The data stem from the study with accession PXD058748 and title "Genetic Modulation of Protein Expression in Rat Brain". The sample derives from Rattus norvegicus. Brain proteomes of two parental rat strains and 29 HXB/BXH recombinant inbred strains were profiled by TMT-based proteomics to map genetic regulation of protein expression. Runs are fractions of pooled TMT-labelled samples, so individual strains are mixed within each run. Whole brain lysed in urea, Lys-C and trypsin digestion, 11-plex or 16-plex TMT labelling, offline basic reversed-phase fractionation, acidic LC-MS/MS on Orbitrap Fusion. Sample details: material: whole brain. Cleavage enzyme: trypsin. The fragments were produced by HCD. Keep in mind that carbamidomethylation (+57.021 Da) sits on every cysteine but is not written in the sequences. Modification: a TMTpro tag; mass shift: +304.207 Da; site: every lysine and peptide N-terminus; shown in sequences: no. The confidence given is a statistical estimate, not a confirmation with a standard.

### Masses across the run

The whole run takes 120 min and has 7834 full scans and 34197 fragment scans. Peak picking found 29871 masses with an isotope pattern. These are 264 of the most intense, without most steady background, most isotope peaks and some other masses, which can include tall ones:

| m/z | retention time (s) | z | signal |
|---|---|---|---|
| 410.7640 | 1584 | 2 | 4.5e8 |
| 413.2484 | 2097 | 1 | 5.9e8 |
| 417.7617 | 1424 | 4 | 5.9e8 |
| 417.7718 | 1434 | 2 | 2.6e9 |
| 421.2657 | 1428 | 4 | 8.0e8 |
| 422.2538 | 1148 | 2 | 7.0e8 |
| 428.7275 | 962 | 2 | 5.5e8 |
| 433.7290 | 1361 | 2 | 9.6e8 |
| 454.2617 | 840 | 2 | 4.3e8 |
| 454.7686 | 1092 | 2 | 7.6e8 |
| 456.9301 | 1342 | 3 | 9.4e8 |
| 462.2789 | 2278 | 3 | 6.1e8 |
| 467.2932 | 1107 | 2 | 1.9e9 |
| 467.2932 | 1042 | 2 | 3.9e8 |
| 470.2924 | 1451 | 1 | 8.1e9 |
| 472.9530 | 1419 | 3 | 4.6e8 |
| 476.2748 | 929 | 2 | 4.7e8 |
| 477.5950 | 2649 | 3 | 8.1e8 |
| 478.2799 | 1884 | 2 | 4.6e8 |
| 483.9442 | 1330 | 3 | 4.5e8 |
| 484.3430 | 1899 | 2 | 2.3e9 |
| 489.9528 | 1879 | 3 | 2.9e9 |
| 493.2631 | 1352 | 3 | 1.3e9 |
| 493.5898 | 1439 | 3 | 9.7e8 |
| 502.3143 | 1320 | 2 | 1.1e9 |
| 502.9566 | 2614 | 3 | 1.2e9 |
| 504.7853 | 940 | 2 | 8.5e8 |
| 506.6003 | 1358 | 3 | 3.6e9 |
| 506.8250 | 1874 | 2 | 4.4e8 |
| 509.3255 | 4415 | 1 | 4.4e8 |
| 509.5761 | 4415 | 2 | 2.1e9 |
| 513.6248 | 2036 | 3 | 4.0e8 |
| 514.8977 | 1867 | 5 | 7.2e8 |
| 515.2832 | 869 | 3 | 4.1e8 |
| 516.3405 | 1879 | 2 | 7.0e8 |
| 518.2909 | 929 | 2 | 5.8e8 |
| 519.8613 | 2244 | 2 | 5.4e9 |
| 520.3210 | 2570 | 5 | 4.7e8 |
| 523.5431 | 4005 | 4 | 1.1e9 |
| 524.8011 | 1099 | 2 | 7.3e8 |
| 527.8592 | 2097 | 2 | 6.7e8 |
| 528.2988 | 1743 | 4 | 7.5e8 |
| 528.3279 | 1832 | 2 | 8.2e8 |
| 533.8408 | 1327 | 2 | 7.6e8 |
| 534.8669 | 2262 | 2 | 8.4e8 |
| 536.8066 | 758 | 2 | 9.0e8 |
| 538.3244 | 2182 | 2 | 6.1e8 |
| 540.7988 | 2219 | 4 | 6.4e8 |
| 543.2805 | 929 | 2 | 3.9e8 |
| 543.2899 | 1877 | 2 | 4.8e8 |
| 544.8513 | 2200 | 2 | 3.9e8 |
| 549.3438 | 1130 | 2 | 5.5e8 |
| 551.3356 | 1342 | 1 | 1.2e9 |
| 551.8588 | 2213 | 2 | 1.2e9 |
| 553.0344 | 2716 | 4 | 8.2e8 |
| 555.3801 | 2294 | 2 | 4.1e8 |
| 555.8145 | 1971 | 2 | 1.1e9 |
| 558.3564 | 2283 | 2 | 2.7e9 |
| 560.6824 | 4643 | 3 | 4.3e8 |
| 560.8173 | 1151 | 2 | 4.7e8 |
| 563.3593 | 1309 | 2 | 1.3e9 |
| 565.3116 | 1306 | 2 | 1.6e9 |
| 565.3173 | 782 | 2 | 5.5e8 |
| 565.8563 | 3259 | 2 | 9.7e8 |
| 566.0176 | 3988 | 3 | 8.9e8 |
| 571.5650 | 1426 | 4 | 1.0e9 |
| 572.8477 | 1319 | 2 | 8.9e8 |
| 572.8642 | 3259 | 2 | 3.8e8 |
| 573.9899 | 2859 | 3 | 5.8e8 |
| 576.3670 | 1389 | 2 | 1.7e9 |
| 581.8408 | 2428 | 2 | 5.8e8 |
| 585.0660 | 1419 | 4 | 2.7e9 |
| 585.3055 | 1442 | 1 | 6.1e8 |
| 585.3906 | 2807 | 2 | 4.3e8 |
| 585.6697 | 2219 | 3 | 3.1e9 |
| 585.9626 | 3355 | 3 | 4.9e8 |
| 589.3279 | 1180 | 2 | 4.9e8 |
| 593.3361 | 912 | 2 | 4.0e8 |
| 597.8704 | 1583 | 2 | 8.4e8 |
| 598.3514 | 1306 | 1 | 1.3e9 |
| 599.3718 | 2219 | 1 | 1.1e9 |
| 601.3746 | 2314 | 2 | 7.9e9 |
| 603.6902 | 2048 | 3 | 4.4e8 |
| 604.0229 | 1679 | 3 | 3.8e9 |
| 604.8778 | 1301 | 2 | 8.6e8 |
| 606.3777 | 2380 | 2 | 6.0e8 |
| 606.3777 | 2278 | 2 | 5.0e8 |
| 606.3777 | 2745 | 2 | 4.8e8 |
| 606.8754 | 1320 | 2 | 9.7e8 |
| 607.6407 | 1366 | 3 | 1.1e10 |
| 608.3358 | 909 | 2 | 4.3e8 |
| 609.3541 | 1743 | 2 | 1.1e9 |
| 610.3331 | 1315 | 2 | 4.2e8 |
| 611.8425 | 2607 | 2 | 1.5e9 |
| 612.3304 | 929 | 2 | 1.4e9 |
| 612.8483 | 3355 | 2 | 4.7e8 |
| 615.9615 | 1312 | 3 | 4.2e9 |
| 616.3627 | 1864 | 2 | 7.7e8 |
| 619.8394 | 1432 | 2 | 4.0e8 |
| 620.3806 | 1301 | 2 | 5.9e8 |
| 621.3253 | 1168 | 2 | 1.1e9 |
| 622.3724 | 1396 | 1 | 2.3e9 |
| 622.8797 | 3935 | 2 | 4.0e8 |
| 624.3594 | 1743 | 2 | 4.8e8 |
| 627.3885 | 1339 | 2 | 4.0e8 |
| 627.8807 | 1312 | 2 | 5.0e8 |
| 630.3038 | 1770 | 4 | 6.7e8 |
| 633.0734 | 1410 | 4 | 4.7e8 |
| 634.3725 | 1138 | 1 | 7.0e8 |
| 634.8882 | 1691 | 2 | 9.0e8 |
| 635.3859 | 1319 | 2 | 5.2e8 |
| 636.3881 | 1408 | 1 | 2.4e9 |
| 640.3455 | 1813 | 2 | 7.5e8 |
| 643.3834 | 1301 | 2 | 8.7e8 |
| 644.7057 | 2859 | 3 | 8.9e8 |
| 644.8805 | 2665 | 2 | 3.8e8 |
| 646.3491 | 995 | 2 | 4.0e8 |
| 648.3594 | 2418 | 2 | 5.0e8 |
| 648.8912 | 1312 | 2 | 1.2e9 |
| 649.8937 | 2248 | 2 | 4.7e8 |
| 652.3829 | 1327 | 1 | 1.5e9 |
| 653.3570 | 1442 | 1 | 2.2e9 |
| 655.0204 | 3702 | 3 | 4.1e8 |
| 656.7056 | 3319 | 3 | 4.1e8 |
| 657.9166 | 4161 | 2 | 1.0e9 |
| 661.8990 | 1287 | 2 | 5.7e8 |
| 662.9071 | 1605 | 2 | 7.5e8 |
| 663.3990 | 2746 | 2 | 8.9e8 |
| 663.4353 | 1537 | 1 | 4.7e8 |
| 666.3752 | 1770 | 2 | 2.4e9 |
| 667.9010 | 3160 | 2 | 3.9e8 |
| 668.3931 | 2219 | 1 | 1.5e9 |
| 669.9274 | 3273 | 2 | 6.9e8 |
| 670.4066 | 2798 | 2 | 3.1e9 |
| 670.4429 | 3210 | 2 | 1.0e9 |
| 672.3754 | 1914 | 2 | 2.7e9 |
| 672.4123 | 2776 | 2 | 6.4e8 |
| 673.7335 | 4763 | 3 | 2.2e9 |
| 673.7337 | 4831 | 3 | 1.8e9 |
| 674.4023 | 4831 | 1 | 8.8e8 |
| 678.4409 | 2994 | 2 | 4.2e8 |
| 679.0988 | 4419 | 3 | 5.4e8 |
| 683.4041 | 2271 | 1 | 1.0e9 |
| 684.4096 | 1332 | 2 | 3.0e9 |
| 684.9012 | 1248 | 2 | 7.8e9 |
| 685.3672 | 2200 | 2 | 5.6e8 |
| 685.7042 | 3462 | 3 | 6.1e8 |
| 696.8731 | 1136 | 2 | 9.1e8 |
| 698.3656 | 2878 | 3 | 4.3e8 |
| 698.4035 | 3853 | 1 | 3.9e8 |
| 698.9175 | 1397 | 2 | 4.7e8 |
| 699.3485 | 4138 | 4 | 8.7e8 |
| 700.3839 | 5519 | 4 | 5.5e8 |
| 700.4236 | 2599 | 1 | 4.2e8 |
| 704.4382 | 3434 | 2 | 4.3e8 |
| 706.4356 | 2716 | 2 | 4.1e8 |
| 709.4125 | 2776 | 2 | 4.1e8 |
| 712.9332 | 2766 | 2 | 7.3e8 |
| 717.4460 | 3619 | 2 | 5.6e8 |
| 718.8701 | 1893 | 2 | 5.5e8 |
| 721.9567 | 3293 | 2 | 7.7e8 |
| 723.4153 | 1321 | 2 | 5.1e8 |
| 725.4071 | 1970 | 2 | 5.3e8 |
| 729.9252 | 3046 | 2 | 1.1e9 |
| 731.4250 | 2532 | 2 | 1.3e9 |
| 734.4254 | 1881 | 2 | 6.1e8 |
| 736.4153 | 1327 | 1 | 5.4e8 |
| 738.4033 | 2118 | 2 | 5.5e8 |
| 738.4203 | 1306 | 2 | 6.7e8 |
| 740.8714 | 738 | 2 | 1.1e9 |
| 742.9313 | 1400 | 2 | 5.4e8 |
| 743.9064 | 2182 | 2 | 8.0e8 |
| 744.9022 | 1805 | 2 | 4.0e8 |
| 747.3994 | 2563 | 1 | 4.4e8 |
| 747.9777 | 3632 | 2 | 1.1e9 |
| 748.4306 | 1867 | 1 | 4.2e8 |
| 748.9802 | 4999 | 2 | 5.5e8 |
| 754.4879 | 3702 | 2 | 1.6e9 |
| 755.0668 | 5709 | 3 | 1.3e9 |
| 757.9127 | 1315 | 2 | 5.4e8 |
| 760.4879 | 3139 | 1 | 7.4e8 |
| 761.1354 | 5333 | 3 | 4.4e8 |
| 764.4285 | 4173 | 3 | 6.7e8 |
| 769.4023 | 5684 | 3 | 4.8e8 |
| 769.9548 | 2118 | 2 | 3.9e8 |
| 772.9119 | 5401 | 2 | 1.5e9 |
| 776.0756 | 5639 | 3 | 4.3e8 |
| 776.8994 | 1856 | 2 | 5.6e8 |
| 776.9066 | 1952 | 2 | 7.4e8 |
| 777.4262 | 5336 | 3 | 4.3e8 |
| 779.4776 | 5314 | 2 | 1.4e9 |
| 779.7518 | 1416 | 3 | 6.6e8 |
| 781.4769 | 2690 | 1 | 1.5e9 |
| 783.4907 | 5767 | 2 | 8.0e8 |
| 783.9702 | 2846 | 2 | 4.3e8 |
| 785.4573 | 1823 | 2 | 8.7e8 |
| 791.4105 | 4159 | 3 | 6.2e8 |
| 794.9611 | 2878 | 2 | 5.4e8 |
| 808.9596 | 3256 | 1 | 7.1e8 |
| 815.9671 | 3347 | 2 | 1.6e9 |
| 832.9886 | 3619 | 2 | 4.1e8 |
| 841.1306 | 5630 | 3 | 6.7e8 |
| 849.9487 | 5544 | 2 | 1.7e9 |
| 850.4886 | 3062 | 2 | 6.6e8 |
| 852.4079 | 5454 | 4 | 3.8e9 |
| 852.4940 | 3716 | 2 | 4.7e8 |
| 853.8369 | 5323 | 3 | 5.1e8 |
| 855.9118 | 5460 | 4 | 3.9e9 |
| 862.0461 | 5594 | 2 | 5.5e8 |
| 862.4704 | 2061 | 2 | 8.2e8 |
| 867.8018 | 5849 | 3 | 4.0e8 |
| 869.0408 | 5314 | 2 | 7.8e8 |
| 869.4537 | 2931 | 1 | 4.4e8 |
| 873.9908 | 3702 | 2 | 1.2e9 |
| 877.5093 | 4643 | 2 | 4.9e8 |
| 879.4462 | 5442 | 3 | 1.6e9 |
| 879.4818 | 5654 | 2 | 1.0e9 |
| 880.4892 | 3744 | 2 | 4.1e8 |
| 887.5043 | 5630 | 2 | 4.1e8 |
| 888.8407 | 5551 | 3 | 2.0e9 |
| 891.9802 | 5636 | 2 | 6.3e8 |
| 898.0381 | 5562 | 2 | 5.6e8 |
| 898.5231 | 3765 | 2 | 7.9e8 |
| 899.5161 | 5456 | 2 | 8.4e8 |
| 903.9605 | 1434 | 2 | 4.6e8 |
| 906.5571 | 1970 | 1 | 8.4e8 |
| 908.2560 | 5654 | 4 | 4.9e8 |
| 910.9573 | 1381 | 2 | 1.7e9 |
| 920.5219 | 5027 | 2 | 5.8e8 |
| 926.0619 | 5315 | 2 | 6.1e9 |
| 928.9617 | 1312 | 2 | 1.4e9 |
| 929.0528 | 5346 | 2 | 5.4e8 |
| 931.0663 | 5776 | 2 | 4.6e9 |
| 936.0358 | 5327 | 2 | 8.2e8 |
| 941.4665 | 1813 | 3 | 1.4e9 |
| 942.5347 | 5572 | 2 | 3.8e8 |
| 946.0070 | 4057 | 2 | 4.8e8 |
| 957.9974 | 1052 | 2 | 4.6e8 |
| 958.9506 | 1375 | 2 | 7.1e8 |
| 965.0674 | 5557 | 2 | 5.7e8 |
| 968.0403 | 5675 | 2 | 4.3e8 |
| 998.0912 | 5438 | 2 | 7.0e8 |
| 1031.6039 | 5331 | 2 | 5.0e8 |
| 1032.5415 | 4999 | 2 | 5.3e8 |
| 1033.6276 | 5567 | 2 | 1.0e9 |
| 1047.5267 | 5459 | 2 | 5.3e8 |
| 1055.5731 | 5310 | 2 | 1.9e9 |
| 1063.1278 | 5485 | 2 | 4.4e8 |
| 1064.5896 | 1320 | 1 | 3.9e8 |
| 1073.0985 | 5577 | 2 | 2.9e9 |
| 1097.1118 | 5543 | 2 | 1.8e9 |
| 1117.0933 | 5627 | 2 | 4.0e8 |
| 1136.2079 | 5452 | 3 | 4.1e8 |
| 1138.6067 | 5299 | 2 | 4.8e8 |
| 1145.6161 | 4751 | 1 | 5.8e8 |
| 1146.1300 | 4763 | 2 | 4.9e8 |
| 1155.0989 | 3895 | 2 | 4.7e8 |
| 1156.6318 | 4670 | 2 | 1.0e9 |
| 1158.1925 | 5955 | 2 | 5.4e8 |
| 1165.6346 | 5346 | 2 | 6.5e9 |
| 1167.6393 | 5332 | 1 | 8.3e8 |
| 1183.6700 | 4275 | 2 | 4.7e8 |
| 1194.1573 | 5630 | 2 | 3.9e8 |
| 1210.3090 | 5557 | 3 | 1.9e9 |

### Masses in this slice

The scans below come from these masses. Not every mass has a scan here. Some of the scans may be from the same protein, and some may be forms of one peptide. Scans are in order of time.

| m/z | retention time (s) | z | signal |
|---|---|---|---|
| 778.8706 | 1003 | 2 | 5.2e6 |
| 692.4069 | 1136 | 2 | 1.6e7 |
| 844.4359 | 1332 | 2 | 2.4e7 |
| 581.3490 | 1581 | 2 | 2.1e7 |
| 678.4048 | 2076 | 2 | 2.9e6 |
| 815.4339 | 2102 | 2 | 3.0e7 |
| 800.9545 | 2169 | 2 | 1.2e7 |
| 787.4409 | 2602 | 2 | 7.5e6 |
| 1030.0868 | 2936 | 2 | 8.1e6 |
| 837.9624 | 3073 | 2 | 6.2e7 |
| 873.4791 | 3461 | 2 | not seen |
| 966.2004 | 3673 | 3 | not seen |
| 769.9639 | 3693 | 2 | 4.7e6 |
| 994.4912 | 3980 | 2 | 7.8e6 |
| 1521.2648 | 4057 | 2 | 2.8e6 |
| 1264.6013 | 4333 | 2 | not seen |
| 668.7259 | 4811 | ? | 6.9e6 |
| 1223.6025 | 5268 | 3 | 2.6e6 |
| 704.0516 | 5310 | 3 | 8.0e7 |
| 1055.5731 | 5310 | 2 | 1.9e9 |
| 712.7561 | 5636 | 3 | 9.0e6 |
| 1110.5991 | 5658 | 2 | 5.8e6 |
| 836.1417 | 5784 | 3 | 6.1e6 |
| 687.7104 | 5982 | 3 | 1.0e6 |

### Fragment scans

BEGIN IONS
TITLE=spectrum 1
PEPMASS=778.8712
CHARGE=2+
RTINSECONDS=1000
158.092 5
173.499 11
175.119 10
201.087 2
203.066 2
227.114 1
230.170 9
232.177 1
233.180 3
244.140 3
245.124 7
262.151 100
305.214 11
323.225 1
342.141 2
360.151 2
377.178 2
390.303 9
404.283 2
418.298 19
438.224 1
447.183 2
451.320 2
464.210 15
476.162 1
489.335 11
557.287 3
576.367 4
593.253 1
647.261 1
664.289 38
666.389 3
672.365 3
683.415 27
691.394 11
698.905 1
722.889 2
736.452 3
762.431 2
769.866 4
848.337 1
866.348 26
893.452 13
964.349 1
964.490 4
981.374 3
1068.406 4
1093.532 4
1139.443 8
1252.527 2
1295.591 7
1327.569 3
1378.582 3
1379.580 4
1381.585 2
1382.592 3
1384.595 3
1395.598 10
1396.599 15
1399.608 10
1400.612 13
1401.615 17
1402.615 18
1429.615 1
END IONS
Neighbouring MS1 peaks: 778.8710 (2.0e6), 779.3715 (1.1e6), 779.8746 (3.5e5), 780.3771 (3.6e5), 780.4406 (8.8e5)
Explained peaks: {"175.119": "y1 +R", "262.151": "y2 +S", "377.178": "y3 +D", "464.210": "y4 +S", "593.253": "y5 +E", "664.289": "y6 +A", "866.348": "y8 +SD", "981.374": "y9 +D", "1068.406": "y10 +S", "1139.443": "y11 +A", "418.298": "b1 +L", "489.335": "b2 +A", "576.367": "b3 +S", "691.394": "b4 +D", "893.452": "b6 +SD", "964.490": "b7 +A", "1093.532": "b8 +E", "1295.591": "b10 +SD", "158.092": "y1-NH3", "244.140": "y2-H2O", "245.124": "y2-NH3", "360.151": "y3-NH3", "447.183": "y4-NH3", "647.261": "y6-NH3", "848.337": "y8-H2O", "964.349": "y9-NH3", "390.303": "a1", "769.866": "precursor-H2O++", "201.087": "internal AE", "203.066": "internal SD", "305.214": "tag ion"}
Best candidate: LASDSDAESDSR
Estimated confidence: 99%
Also possible: none found

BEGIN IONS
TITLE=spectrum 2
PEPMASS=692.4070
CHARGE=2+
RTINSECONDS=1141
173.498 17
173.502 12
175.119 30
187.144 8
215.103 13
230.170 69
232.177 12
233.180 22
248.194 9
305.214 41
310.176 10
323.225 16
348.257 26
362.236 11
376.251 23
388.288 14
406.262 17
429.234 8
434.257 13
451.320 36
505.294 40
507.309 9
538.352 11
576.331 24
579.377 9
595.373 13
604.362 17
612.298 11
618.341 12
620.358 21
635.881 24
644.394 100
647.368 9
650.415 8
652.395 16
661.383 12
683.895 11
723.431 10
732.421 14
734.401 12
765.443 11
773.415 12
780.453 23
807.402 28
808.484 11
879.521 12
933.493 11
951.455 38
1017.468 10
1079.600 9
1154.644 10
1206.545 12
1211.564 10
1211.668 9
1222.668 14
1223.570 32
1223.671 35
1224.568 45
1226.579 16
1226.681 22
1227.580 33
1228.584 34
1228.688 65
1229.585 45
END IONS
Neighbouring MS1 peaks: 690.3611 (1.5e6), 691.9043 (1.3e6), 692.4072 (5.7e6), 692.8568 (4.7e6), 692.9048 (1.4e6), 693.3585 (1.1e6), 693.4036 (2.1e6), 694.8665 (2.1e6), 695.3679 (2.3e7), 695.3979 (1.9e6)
Explained peaks: {"451.320": "y1 +K", "538.352": "y2 +S", "652.395": "y3 +N", "780.453": "y4 +Q", "879.521": "y5 +V", "434.257": "b1 +E", "505.294": "b2 +A", "604.362": "b3 +V", "732.421": "b4 +Q", "933.493": "b6 +NS", "406.262": "a1", "683.895": "precursor-NH3++", "305.214": "tag ion"}
Best candidate: EAVQNSK
Estimated confidence: 85%
Also possible: none found

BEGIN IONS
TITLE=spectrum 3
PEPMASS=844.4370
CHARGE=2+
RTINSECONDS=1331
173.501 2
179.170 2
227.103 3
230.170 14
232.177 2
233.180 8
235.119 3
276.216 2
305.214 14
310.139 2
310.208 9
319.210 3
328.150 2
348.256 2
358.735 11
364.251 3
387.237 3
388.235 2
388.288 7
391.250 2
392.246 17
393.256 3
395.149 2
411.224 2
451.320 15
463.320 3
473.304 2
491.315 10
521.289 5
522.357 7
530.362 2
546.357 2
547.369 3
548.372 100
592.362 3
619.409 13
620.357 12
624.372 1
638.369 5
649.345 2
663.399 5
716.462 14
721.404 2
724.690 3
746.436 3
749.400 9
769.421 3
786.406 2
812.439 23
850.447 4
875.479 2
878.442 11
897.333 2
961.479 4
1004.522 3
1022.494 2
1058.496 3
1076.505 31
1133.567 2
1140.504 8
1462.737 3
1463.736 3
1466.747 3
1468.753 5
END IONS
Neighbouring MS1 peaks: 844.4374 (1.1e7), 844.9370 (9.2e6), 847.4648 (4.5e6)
Explained peaks: {"451.320": "y1 +K", "548.372": "y2 +P", "663.399": "y3 +D", "392.246": "b1 +S", "491.315": "b2 +V", "620.357": "b3 +E", "749.400": "b4 +E", "878.442": "b5 +E", "1140.504": "b7 +M(ox)D", "530.362": "y2-H2O", "746.436": "y4-CH4SO", "875.479": "y5-CH4SO", "1004.522": "y6-CH4SO", "1133.567": "y7-CH4SO", "473.304": "b2-H2O", "961.479": "b6-CH4SO", "1076.505": "b7-CH4SO", "364.251": "a1", "463.320": "a2", "592.362": "a3", "721.404": "a4", "850.447": "a5", "812.439": "precursor-CH4SO++", "305.214": "tag ion"}
Best candidate: SVEEEM(ox)DPK
Estimated confidence: 99%
Also possible: none found

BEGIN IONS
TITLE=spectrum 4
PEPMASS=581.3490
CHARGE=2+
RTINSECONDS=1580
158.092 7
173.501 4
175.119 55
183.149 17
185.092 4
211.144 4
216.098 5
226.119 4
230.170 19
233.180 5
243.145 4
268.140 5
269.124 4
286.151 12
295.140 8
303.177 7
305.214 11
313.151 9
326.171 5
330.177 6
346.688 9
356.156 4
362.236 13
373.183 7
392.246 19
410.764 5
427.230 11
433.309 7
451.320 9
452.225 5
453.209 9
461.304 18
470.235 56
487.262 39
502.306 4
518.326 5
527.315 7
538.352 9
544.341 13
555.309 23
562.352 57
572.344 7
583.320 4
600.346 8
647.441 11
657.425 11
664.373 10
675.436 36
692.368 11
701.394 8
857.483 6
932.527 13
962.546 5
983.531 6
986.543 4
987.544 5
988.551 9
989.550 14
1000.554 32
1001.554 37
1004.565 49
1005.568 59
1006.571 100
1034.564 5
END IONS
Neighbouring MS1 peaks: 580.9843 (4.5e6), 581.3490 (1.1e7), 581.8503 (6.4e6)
Explained peaks: {"175.119": "y1 +R", "303.177": "y2 +Q", "487.262": "y4 +PS", "600.346": "y5 +I", "701.394": "y6 +T", "362.236": "b1 +G", "461.304": "b2 +V", "562.352": "b3 +T", "675.436": "b4 +I", "158.092": "y1-NH3", "286.151": "y2-NH3", "373.183": "y3-NH3", "470.235": "y4-NH3", "583.320": "y5-NH3", "544.341": "b3-H2O", "657.425": "b4-H2O", "433.309": "a2", "647.441": "a4", "572.344": "precursor-H2O++", "295.140": "internal PSQ-H2O", "313.151": "internal PSQ", "305.214": "tag ion"}
Best candidate: GVTIPSQR
Estimated confidence: 99%
Also possible: none found

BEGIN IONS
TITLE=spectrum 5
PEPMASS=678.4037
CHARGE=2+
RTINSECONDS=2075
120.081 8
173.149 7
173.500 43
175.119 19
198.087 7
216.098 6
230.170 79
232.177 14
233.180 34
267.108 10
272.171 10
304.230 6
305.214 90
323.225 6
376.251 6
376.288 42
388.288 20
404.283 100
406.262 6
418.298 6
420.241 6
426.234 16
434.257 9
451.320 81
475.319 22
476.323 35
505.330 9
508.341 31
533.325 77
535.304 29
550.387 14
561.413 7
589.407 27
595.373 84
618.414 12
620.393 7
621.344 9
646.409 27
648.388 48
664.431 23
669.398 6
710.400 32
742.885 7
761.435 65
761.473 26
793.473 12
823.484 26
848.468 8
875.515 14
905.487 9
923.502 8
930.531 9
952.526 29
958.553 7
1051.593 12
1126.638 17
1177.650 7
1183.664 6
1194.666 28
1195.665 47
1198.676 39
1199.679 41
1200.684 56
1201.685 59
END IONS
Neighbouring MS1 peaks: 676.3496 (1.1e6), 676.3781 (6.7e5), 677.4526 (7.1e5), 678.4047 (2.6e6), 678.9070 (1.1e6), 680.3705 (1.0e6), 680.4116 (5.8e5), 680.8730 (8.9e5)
Explained peaks: {"451.320": "y1 +K", "508.341": "y2 +G", "595.373": "y3 +S", "710.400": "y4 +D", "823.484": "y5 +I", "952.526": "y6 +E", "404.283": "b1 +V", "533.325": "b2 +E", "646.409": "b3 +I", "761.435": "b4 +D", "848.468": "b5 +S", "905.487": "b6 +G", "376.288": "a1", "505.330": "a2", "618.414": "a3", "669.398": "precursor-H2O++", "305.214": "tag ion"}
Best candidate: VEIDSGK
Estimated confidence: 99%
Also possible: none found

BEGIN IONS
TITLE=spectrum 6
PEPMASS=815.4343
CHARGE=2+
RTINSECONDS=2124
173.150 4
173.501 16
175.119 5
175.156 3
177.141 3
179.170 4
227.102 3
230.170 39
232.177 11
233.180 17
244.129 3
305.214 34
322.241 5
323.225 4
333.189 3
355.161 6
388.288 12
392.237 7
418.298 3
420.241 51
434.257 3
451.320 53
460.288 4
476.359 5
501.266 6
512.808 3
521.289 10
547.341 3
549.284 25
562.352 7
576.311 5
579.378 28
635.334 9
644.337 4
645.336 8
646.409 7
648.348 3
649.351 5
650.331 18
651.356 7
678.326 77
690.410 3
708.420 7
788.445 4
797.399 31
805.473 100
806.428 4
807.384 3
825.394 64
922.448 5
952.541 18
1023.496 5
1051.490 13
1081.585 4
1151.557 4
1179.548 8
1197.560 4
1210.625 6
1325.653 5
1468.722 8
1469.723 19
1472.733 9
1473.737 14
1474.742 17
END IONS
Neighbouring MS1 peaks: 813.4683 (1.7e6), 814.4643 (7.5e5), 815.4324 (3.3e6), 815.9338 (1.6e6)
Explained peaks: {"451.320": "y1 +K", "579.378": "y2 +Q", "708.420": "y3 +E", "805.473": "y4 +P", "952.541": "y5 +F", "1081.585": "y6 +E", "1210.625": "y7 +E", "420.241": "b1 +D", "549.284": "b2 +E", "678.326": "b3 +E", "825.394": "b4 +F", "922.448": "b5 +P", "1051.490": "b6 +E", "1179.548": "b7 +Q", "562.352": "y2-NH3", "690.410": "y3-H2O", "788.445": "y4-NH3", "807.384": "b4-H2O", "521.289": "a2", "650.331": "a3", "797.399": "a4", "1023.496": "a6", "1151.557": "a7", "806.428": "precursor-H2O++", "227.102": "internal PE", "355.161": "internal PEQ", "305.214": "tag ion"}
Best candidate: DEEFPEQK
Estimated confidence: 99%
Also possible: none found

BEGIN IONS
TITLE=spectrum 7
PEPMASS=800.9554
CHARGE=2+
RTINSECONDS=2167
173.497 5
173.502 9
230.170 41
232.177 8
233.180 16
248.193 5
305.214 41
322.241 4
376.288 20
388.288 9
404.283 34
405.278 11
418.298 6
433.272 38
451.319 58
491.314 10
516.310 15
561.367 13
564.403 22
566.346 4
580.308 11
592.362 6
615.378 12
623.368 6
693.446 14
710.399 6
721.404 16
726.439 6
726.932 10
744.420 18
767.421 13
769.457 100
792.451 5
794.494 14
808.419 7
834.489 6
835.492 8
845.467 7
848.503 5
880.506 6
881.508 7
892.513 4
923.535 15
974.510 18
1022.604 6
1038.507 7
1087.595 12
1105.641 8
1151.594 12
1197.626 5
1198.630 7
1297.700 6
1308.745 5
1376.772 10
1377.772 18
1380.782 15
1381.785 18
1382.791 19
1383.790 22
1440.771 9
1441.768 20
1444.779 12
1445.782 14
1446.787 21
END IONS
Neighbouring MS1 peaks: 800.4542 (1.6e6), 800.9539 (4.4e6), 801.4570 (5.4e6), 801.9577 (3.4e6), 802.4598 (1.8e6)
Explained peaks: {"451.319": "y1 +K", "566.346": "y2 +D", "623.368": "y3 +G", "710.399": "y4 +S", "767.421": "y5 +G", "880.506": "y6 +L", "1197.626": "y9 +STE", "404.283": "b1 +V", "491.314": "b2 +S", "592.362": "b3 +T", "721.404": "b4 +E", "834.489": "b5 +L", "376.288": "a1", "305.214": "tag ion", "881.508": "y6 iso1", "1198.630": "y9 iso1"}
Best candidate: VSTELGSGDK
Estimated confidence: 99%
Also possible: none found
Another precursor seems to contribute: QM(ox)VETELK (2+), giving y2 564.403, b2 580.308, y3 693.446, y4 794.494, b4 808.419, y5 923.535, y6 1022.604, b6 1038.507, b7 1151.594

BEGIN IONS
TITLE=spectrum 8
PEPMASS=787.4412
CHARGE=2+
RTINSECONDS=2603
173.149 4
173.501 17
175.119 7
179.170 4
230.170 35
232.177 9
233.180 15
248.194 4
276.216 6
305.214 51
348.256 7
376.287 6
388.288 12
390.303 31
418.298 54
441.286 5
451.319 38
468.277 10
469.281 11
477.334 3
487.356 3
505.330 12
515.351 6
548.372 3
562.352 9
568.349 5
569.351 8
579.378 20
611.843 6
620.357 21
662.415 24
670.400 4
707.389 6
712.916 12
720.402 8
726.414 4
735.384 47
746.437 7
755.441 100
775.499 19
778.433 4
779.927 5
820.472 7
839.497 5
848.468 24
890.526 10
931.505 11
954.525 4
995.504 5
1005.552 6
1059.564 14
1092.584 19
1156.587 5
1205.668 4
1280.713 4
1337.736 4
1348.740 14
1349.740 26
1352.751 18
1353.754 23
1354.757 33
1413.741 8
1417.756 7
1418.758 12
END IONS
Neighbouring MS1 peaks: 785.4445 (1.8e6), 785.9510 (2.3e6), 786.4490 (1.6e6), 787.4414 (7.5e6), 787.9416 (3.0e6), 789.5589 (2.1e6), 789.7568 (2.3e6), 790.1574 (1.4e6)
Explained peaks: {"451.319": "y1 +K", "579.378": "y2 +Q", "726.414": "y3 +M(ox)", "839.497": "y4 +L", "954.525": "y5 +D", "1156.587": "y7 +SD", "418.298": "b1 +I", "505.330": "b2 +S", "620.357": "b3 +D", "735.384": "b4 +D", "848.468": "b5 +L", "995.504": "b6 +M(ox)", "562.352": "y2-NH3", "662.415": "y3-CH4SO", "775.499": "y4-CH4SO", "890.526": "y5-CH4SO", "1005.552": "y6-CH4SO", "1092.584": "y7-CH4SO", "931.505": "b6-CH4SO", "1059.564": "b7-CH4SO", "390.303": "a1", "477.334": "a2", "707.389": "a4", "820.472": "a5", "755.441": "precursor-CH4SO++", "778.433": "precursor-H2O++", "305.214": "tag ion"}
Best candidate: ISDDLM(ox)QK
Estimated confidence: 99%
Also possible: none found

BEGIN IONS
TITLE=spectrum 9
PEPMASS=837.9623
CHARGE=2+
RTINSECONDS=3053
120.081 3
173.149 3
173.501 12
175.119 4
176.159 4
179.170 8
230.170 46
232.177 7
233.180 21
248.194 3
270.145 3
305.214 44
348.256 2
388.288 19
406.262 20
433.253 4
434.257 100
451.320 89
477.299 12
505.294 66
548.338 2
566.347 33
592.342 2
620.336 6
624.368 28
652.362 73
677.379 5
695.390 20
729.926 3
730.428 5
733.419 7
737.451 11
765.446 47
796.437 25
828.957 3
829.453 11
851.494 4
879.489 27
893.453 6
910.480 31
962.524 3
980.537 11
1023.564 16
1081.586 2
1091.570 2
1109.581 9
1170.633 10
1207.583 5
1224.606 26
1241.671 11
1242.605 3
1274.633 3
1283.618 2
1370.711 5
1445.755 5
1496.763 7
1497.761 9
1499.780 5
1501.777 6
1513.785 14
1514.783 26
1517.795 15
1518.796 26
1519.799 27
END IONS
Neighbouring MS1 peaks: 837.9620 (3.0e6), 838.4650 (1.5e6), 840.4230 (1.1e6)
Explained peaks: {"451.320": "y1 +K", "566.347": "y2 +D", "695.390": "y3 +E", "796.437": "y4 +T", "910.480": "y5 +N", "1023.564": "y6 +L", "1170.633": "y7 +F", "1241.671": "y8 +A", "434.257": "b1 +E", "505.294": "b2 +A", "652.362": "b3 +F", "765.446": "b4 +L", "879.489": "b5 +N", "980.537": "b6 +T", "1109.581": "b7 +E", "1224.606": "b8 +D", "548.338": "y2-H2O", "677.379": "y3-H2O", "893.453": "y5-NH3", "962.524": "b6-H2O", "1091.570": "b7-H2O", "1207.583": "b8-NH3", "406.262": "a1", "477.299": "a2", "624.368": "a3", "737.451": "a4", "851.494": "a5", "1081.586": "a7", "828.957": "precursor-H2O++", "829.453": "precursor-NH3++", "120.081": "immonium F", "305.214": "tag ion"}
Best candidate: EAFLNTEDK
Estimated confidence: 99%
Also possible: none found

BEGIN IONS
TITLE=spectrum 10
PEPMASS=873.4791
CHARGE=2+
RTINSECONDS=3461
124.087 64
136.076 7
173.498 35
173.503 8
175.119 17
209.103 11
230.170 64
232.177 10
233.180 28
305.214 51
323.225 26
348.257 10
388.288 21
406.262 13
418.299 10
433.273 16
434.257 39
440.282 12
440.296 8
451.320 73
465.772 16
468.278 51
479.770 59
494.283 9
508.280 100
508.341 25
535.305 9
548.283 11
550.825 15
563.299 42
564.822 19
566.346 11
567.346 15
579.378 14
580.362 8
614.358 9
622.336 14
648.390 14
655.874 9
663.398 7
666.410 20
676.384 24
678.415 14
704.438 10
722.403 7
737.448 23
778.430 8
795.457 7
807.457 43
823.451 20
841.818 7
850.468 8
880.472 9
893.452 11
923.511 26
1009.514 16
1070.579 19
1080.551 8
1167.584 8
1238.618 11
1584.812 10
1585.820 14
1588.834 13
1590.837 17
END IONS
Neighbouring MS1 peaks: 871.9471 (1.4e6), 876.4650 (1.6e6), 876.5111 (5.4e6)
Explained peaks: {"451.320": "y1 +K", "508.341": "y2 +G", "579.378": "y3 +A", "666.410": "y4 +S", "737.448": "y5 +A", "923.511": "y7 +GE", "1070.579": "y8 +F", "434.257": "b1 +E", "563.299": "b2 +E", "676.384": "b3 +L", "823.451": "b4 +F", "880.472": "b5 +G", "1009.514": "b6 +E", "1080.551": "b7 +A", "1167.584": "b8 +S", "1238.618": "b9 +A", "406.262": "a1", "535.305": "a2", "648.390": "a3", "795.457": "a4", "305.214": "tag ion"}
Best candidate: EELFGEASAGK
Estimated confidence: 99%
Also possible: none found

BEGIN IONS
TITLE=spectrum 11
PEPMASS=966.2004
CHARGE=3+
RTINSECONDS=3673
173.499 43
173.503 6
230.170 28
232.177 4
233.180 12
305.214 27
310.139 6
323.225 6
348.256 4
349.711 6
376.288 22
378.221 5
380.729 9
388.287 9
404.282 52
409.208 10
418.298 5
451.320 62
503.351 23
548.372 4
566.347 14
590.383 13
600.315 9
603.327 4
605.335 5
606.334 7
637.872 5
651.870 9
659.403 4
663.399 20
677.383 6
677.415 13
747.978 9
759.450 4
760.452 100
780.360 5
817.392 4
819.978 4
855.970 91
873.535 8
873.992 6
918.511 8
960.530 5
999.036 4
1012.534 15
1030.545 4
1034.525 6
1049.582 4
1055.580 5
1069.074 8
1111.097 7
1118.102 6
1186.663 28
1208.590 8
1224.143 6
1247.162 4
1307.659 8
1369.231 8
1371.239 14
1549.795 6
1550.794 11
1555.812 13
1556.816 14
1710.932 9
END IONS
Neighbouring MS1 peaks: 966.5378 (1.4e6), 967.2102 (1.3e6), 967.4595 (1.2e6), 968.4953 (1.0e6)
Explained peaks: {"451.320": "y1 +K", "566.347": "y2 +D", "663.399": "y3 +P", "760.452": "y4 +P", "380.729": "y4++", "873.535": "y5 +L", "1186.663": "y8 +PSE", "1247.162": "y21++", "404.282": "b1 +V", "503.351": "b2 +V", "590.383": "b3 +S", "677.415": "b4 +S", "1049.582": "b8", "651.870": "b10++ +PR", "1710.932": "b14", "855.970": "b14++", "1012.534": "b17++ +PSE", "1069.074": "b18++ +L", "659.403": "b4-H2O", "376.288": "a1", "960.530": "precursor-NH3+++", "310.139": "internal PPD", "409.208": "internal PPVD", "305.214": "tag ion"}
Best candidate: VVSSPSTSPRPPVDPSELPPDK
Estimated confidence: 99%
Also possible: none found

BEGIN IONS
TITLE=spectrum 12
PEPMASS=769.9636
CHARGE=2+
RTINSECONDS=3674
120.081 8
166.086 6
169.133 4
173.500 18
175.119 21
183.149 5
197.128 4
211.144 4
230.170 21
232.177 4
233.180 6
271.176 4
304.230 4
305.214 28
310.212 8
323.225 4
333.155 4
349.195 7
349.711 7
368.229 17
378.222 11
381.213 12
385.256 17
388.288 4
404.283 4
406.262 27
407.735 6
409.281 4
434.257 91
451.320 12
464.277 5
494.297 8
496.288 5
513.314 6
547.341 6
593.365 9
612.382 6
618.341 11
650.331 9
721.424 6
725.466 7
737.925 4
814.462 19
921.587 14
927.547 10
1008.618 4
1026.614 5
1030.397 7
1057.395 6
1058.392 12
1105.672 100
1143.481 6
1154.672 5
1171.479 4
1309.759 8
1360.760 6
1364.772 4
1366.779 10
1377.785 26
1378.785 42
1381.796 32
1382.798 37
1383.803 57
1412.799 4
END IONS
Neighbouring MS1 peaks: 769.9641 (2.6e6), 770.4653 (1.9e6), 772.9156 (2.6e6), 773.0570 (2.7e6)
Explained peaks: {"175.119": "y1 +R", "385.256": "y3 +PL", "513.314": "y4 +Q", "612.382": "y5 +V", "725.466": "y6 +L", "921.587": "y8 +PV", "1008.618": "y9 +S", "1105.672": "y10 +P", "434.257": "b1 +E", "618.341": "b3 +PS", "814.462": "b5 +PV", "927.547": "b6 +L", "1026.614": "b7 +V", "1154.672": "b8 +Q", "271.176": "y2-NH3", "368.229": "y3-NH3", "496.288": "y4-NH3", "406.262": "a1", "169.133": "internal PV-CO", "183.149": "internal PL-CO", "197.128": "internal PV", "211.144": "internal PL", "310.212": "internal PVL", "381.213": "internal PSPV", "409.281": "internal PVLV", "494.297": "internal PSPVL", "593.365": "internal PSPVLV", "305.214": "tag ion"}
Best candidate: EPSPVLVQPLR
Estimated confidence: 99%
Also possible: none found

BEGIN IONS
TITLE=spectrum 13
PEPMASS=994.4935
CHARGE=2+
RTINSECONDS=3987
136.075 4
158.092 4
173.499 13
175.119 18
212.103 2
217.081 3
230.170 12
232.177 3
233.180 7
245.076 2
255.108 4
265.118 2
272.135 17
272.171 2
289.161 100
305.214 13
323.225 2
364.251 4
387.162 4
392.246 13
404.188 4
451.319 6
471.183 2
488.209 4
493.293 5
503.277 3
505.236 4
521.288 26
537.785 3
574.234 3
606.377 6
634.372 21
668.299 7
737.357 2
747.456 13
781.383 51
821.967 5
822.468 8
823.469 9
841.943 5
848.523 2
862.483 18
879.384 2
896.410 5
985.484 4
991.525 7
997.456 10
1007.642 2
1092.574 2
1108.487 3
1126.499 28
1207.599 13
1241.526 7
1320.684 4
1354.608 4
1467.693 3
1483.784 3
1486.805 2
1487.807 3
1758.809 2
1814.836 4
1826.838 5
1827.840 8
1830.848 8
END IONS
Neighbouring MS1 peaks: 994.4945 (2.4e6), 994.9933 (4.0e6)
Explained peaks: {"175.119": "y1 +R", "289.161": "y2 +N", "404.188": "y3 +D", "505.236": "y4 +T", "668.299": "y5 +Y", "781.383": "y6 +L", "896.410": "y7 +D", "997.456": "y8 +T", "1126.499": "y9 +E", "1241.526": "y10 +D", "1354.608": "y11 +L", "1467.693": "y12 +I", "392.246": "b1 +S", "521.288": "b2 +E", "634.372": "b3 +I", "747.456": "b4 +L", "862.483": "b5 +D", "991.525": "b6 +E", "1092.574": "b7 +T", "1207.599": "b8 +D", "1320.684": "b9 +L", "158.092": "y1-NH3", "272.135": "y2-NH3", "387.162": "y3-NH3", "488.209": "y4-NH3", "879.384": "y7-NH3", "1108.487": "y9-H2O", "503.277": "b2-H2O", "364.251": "a1", "493.293": "a2", "606.377": "a3", "985.484": "precursor-H2O++", "217.081": "internal TD", "245.076": "internal DE", "265.118": "internal YT", "136.075": "immonium Y", "305.214": "tag ion"}
Best candidate: SEILDETDLYTDNR
Estimated confidence: 99%
Also possible: none found

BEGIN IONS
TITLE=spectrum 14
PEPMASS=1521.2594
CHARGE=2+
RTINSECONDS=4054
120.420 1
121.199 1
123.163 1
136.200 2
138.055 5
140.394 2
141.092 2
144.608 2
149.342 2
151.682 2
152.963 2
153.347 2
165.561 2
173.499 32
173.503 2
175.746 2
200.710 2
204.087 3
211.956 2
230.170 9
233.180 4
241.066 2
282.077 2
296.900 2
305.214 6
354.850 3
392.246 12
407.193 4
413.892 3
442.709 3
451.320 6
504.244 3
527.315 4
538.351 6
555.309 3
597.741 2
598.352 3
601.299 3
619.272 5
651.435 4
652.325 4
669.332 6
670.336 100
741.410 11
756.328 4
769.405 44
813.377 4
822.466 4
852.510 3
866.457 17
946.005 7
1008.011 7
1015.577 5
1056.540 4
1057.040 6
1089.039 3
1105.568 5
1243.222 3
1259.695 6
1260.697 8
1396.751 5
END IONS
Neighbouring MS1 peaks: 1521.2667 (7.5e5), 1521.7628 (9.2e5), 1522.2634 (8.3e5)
Explained peaks: {"451.320": "y1 +K", "538.351": "y2 +S", "651.435": "y3 +I", "852.510": "y5 +SN", "1015.577": "y6 +Y", "1259.695": "y8 +PF", "1396.751": "y9 +H", "392.246": "b1 +S", "555.309": "b2 +Y", "670.336": "b3 +D", "769.405": "b4 +V", "866.457": "b5 +P", "652.325": "b3-H2O", "527.315": "a2", "741.410": "a4", "305.214": "tag ion", "1260.697": "y8 iso1"}
Best candidate: SYDVPPPPM(ox)EPDHPFYSNISK
Estimated confidence: 99%
Also possible: none found

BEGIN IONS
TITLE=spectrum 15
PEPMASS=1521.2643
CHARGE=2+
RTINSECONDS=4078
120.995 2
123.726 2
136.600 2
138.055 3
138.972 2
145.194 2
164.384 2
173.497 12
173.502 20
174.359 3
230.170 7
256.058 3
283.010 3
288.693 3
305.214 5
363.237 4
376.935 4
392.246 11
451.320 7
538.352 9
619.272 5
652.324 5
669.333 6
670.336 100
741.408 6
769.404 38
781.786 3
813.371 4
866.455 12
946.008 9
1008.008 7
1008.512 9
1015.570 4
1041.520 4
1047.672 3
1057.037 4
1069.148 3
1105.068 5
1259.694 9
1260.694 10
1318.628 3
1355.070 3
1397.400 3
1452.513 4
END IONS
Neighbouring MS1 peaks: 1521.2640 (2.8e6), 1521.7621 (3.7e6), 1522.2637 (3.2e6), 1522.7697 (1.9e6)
The same precursor as scan 14 and at about the same time. Shared peaks include scan 14's b1, b3, b4, b5, y1, y2, y6 and y8.
Explained peaks: {"451.320": "y1 +K", "538.352": "y2 +S", "1015.570": "y6", "1259.694": "y8 +PF", "392.246": "b1 +S", "670.336": "b3 +YD", "769.404": "b4 +V", "866.455": "b5 +P", "652.324": "b3-H2O", "741.408": "a4", "305.214": "tag ion", "1260.694": "y8 iso1"}
Best candidate: SYDVPPPPM(ox)EPDHPFYSNISK
Estimated confidence: 90%
Also possible: none found

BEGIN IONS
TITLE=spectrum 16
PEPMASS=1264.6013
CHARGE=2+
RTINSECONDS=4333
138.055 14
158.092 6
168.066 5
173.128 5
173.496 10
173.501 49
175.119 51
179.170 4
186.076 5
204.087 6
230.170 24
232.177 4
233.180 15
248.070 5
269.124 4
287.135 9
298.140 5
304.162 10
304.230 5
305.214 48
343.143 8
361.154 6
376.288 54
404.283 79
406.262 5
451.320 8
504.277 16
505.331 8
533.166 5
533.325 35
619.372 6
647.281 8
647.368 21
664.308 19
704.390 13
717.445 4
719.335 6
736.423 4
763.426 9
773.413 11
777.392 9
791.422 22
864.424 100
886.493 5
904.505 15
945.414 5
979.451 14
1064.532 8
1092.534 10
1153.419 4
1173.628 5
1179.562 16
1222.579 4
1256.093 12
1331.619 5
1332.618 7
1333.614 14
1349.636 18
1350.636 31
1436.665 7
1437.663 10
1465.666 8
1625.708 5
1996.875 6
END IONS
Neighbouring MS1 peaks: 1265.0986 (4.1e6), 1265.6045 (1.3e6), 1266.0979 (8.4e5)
Explained peaks: {"175.119": "y1 +R", "304.162": "y2 +E", "504.277": "y4 +SI", "664.308": "y5 +C", "777.392": "y6 +I", "864.424": "y7 +S", "979.451": "y8 +D", "1092.534": "y9 +I", "1349.636": "y11 +QE", "404.283": "b1 +V", "533.325": "b2 +E", "647.368": "b3 +N", "704.390": "b4 +G", "791.422": "b5 +S", "904.505": "b6 +L", "1064.532": "b7 +C", "1179.562": "b8 +D", "1436.665": "b10 +QE", "158.092": "y1-NH3", "287.135": "y2-NH3", "647.281": "y5-NH3", "1331.619": "y11-H2O", "1332.618": "y11-NH3", "773.413": "b5-H2O", "886.493": "b6-H2O", "376.288": "a1", "505.331": "a2", "619.372": "a3", "763.426": "a5", "1256.093": "precursor-NH3++", "248.070": "internal CS", "343.143": "internal SLC-H2O", "361.154": "internal SLC", "533.166": "internal CDQE", "305.214": "tag ion", "1437.663": "b10 iso1"}
Best candidate: VENGSLCDQEIDSICSIER
Estimated confidence: 99%
Also possible: none found

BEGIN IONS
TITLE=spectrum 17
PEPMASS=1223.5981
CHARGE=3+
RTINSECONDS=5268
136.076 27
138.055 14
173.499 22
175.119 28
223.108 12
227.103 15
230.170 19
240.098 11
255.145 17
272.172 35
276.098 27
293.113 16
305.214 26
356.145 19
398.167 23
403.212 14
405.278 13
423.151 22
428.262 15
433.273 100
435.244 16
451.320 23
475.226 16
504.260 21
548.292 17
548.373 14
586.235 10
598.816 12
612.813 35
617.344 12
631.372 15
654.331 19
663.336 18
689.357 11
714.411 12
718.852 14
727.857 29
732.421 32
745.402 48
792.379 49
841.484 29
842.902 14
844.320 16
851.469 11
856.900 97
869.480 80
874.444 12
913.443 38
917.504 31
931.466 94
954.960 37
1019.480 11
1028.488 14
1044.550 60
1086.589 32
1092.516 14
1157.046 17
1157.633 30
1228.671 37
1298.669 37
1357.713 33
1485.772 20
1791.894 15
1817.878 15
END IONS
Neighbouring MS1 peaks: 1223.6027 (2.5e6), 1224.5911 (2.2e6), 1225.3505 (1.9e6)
Explained peaks: {"175.119": "y1 +R", "272.172": "y2 +P", "403.212": "y3 +M", "504.260": "y4 +T", "617.344": "y5 +L", "745.402": "y7 +GA", "874.444": "y8 +E", "931.466": "y9 +G", "1044.550": "y10 +L", "1157.633": "y11 +L", "1228.671": "y12 +A", "1357.713": "y13 +E", "1485.772": "y14 +Q", "433.273": "b1 +Q", "631.372": "b3 +PT", "732.421": "b4 +T", "869.480": "b5 +H", "435.244": "b5++", "548.292": "b7++ +PE", "612.813": "b8++ +E", "663.336": "b9++ +T", "727.857": "b10++ +E", "792.379": "b11++ +E", "856.900": "b12++ +E", "913.443": "b13++ +L", "1028.488": "b15++ +TE", "1092.516": "b16++ +Q", "255.145": "y2-NH3", "714.411": "b4-H2O", "851.469": "b5-H2O", "654.331": "b9-H2O++", "718.852": "b10-H2O++", "954.960": "b14-H2O++", "1019.480": "b15-H2O++", "405.278": "a1", "841.484": "a5", "227.103": "internal PE", "356.145": "internal PEE", "586.235": "internal PEETE", "305.214": "tag ion"}
Best candidate: QPTTHPEETEEELTEQQEALLGEGALTMPR
Estimated confidence: 99%
Also possible: none found

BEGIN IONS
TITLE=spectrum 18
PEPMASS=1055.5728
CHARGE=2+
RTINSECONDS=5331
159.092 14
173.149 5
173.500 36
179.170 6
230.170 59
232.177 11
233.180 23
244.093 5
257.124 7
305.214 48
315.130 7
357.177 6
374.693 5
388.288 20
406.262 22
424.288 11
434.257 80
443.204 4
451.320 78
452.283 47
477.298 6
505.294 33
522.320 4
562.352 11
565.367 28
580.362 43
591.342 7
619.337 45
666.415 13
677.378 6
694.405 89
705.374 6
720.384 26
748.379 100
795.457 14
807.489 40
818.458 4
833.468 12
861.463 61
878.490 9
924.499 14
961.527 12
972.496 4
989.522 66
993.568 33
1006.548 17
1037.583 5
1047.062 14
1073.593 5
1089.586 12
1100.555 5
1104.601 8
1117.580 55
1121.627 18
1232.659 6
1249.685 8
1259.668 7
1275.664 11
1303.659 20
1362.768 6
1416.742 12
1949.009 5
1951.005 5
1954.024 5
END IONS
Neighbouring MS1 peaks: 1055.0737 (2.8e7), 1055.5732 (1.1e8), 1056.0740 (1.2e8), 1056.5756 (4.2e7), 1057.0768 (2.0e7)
Explained peaks: {"451.320": "y1 +K", "580.362": "y2 +E", "694.405": "y3 +N", "807.489": "y4 +I", "993.568": "y5 +W", "1121.627": "y6 +Q", "1249.685": "y7 +Q", "1362.768": "y8 +L", "434.257": "b1 +E", "505.294": "b2 +A", "619.337": "b3 +N", "748.379": "b4 +E", "861.463": "b5 +L", "989.522": "b6 +Q", "1117.580": "b7 +Q", "1303.659": "b8 +W", "1416.742": "b9 +I", "562.352": "y2-H2O", "677.378": "y3-NH3", "1104.601": "y6-NH3", "1232.659": "y7-NH3", "972.496": "b6-NH3", "1100.555": "b7-NH3", "406.262": "a1", "477.298": "a2", "591.342": "a3", "720.384": "a4", "833.468": "a5", "961.527": "a6", "1089.586": "a7", "1275.664": "a8", "1047.062": "precursor-NH3++", "244.093": "internal NE", "257.124": "internal QQ", "315.130": "internal ANE", "357.177": "internal NEL", "443.204": "internal QQW", "159.092": "immonium W", "305.214": "tag ion"}
Best candidate: EANELQQWINEK
Estimated confidence: 99%
Also possible: none found

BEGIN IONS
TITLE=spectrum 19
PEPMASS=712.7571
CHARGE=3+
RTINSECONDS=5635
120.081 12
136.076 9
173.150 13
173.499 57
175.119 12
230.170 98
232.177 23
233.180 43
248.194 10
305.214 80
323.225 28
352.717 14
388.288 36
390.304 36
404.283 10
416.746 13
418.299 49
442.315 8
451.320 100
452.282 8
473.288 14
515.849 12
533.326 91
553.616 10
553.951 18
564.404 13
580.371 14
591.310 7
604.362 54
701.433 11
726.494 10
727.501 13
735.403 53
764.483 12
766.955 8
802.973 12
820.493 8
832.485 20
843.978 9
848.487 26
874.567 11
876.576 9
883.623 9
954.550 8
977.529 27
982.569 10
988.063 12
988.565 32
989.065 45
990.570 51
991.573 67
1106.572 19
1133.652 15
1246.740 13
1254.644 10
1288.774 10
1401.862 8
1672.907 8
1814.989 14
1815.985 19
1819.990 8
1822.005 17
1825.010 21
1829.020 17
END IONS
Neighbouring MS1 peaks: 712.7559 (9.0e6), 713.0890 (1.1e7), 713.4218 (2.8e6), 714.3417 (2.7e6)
Explained peaks: {"451.320": "y1 +K", "883.623": "y2 +K", "442.315": "y2++", "515.849": "y3++ +F", "580.371": "y4++ +E", "1288.774": "y5 +E", "1401.862": "y6 +L", "701.433": "y6++", "766.955": "y7++ +M", "418.299": "b1 +L", "533.326": "b2 +D", "604.362": "b3 +A", "735.403": "b4 +M", "848.487": "b5 +L", "977.529": "b6 +E", "1106.572": "b7 +E", "390.304": "a1", "820.493": "a5", "120.081": "immonium F", "305.214": "tag ion"}
Best candidate: LDAMLEEFKK
Estimated confidence: 99%
Also possible: none found

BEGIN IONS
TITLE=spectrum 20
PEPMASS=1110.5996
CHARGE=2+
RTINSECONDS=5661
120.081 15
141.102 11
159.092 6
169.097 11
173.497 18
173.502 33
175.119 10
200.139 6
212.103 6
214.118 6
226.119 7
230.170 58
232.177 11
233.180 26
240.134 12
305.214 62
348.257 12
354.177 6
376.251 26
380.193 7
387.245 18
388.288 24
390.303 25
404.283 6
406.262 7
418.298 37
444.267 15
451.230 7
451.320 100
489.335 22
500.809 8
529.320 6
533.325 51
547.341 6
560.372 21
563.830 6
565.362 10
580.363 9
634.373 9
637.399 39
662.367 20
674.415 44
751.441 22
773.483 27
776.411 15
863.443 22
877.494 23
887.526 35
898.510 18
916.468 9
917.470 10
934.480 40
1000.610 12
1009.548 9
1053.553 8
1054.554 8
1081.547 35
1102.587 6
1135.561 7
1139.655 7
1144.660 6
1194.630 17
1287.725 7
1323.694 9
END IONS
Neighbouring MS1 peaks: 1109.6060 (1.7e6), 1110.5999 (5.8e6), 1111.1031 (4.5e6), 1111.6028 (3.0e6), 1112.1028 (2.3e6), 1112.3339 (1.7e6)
Explained peaks: {"451.320": "y1 +K", "637.399": "y2 +W", "751.441": "y3 +N", "898.510": "y4 +F", "1139.655": "y6 +LQ", "418.298": "b1 +L", "533.325": "b2 +D", "662.367": "b3 +E", "776.411": "b4 +N", "863.443": "b5 +S", "934.480": "b6 +A", "1081.547": "b7 +F", "1194.630": "b8 +L", "1009.548": "y5-NH3", "916.468": "b6-H2O", "390.303": "a1", "634.373": "a3", "1053.553": "a7", "120.081": "immonium F", "159.092": "immonium W", "305.214": "tag ion", "917.470": "b6-H2O iso1", "1054.554": "a7 iso1"}
Best candidate: LDENSAFLQFNWK
Estimated confidence: 99%
Also possible: none found

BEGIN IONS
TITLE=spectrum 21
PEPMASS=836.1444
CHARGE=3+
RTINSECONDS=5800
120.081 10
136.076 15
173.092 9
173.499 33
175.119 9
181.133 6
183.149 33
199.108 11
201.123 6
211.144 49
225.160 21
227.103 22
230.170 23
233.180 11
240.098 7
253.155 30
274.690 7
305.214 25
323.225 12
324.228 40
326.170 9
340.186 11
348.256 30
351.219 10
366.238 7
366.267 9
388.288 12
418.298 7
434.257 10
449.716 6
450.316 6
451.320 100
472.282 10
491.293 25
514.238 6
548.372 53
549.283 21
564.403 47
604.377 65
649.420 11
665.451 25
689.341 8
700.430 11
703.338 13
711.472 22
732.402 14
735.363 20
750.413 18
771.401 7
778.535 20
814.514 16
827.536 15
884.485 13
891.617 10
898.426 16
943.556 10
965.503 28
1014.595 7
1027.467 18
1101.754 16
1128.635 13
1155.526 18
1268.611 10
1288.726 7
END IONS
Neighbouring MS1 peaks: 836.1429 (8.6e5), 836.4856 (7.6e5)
Explained peaks: {"451.320": "y1 +K", "564.403": "y2 +L", "665.451": "y3 +T", "778.535": "y4 +L", "891.617": "y5 +I", "1101.754": "y7 +PL", "434.257": "b1 +E", "549.283": "b2 +D", "735.363": "b3 +W", "898.426": "b4 +Y", "1027.467": "b5 +E", "1155.526": "b6 +Q", "1268.611": "b7 +L", "703.338": "b8++ +H", "324.228": "y3-H2O++", "136.076": "immonium Y", "305.214": "tag ion"}
Best candidate: EDWYEQLHPLILTLK
Estimated confidence: 99%
Also possible: none found
Another precursor seems to contribute: WLPLEANPEVTNQFLK (3+), giving b2 604.377, y3 711.472, b4 814.514, b5 943.556, b6 1014.595, b7 1128.635

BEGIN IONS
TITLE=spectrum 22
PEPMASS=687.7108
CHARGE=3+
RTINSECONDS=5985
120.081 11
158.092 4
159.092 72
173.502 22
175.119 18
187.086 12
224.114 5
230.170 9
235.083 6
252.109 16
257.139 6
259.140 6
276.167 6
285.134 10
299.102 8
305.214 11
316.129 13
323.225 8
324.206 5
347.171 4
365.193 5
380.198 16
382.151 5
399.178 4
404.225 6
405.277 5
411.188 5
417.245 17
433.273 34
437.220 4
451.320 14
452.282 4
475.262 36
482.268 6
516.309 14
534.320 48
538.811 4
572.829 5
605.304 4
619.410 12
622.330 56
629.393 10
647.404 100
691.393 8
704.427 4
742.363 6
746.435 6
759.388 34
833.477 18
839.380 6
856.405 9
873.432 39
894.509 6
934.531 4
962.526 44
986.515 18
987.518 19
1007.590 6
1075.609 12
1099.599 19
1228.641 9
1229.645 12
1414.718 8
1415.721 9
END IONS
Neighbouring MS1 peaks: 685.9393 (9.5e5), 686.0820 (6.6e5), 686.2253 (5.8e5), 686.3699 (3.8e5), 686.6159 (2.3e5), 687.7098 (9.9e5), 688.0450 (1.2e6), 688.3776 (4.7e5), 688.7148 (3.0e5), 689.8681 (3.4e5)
Explained peaks: {"175.119": "y1 +R", "276.167": "y2 +T", "404.225": "y3 +Q", "475.262": "y4 +A", "622.330": "y5 +F", "759.388": "y6 +H", "380.198": "y6++", "873.432": "y7 +N", "437.220": "y7++", "986.515": "y8 +L", "1099.599": "y9 +L", "1228.641": "y10 +E", "1414.718": "y11 +W", "433.273": "b1 +Q", "534.320": "b2 +T", "647.404": "b3 +L", "833.477": "b4 +W", "962.526": "b5 +E", "1075.609": "b6 +L", "158.092": "y1-NH3", "259.140": "y2-NH3", "605.304": "y5-NH3", "742.363": "y6-NH3", "856.405": "y7-NH3", "516.309": "b2-H2O", "629.393": "b3-H2O", "405.277": "a1", "619.410": "a3", "934.531": "a5", "224.114": "internal NH-CO", "252.109": "internal NH", "257.139": "internal HF-CO", "285.134": "internal HF", "316.129": "internal WE", "347.171": "internal FAQ", "365.193": "internal LNH", "399.178": "internal NHF", "120.081": "immonium F", "159.092": "immonium W", "305.214": "tag ion", "987.518": "y8 iso1", "1229.645": "y10 iso1", "1415.721": "y11 iso1"}
Best candidate: QTLWELLNHFAQTR
Estimated confidence: 99%
Also possible: none found

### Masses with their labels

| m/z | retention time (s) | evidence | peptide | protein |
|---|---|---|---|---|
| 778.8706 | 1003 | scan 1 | LASDSDAESDSR | Madd |
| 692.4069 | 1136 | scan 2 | EAVQNSK | Bltp1 |
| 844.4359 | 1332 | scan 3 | SVEEEM(ox)DPK | Camk4 |
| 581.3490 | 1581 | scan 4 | GVTIPSQR | Pten |
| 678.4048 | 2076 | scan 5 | VEIDSGK | Bltp1 |
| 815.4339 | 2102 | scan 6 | DEEFPEQK | Vcl |
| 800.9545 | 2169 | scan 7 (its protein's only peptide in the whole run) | VSTELGSGDK | Lzic (rests on one peptide) |
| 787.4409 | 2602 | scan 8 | ISDDLM(ox)QK | Psmd3 |
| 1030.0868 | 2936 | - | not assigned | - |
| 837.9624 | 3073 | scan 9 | EAFLNTEDK | Sptan1 |
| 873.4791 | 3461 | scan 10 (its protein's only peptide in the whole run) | EELFGEASAGK | Stxbp5l (rests on one peptide) |
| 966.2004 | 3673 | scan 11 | VVSSPSTSPRPPVDPSELPPDK | Bltp1 |
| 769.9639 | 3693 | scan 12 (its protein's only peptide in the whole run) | EPSPVLVQPLR | Larp4 (rests on one peptide) |
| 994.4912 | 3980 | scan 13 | SEILDETDLYTDNR | Cnnm2 |
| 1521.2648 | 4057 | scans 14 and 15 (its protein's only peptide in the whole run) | SYDVPPPPM(ox)EPDHPFYSNISK | Pgam1 (rests on one peptide) |
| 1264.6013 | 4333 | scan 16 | VENGSLCDQEIDSICSIER | Pten |
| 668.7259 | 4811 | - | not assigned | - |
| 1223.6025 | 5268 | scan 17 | QPTTHPEETEEELTEQQEALLGEGALTMPR | Hdac5 |
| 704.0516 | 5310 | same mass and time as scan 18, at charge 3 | EANELQQWINEK | Sptan1 |
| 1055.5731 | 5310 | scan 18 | EANELQQWINEK | Sptan1 |
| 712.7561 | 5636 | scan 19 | LDAMLEEFKK | Cnnm2 (or a close relative) |
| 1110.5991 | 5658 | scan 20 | LDENSAFLQFNWK | Sptan1 |
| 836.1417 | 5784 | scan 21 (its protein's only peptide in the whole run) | EDWYEQLHPLILTLK | Inpp4b (rests on one peptide) |
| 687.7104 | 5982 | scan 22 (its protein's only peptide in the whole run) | QTLWELLNHFAQTR | Aspscr1 (rests on one peptide) |

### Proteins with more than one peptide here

- Scans 2, 5 and 11: 3 peptides of Bridge-like lipid transfer protein family member 1 (Bltp1, F1LVK0). These scans cover residues 701-722, 1667-1673 and 3868-3874 of its 5042 residues.
- Scans 4 and 16: 2 peptides of Phosphatidylinositol 3,4,5-trisphosphate 3-phosphatase and dual-specificity protein phosphatase PTEN (Pten, O54857). These scans cover residues 165-172 and 290-308 of its 403 residues.
- Scans 9, 18 and 20: 3 peptides of Spectrin alpha chain, non-erythrocytic 1 (Sptan1, P16086). These scans cover residues 1099-1110, 1465-1473 and 1972-1984 of its 2472 residues.
- Scans 13 and 19: 2 peptides of Metal transporter CNNM2 (Cnnm2, Q5U2P1). These scans cover residues 531-540 and 579-592 of its 875 residues. 1 of the peptides could also come from a close relative.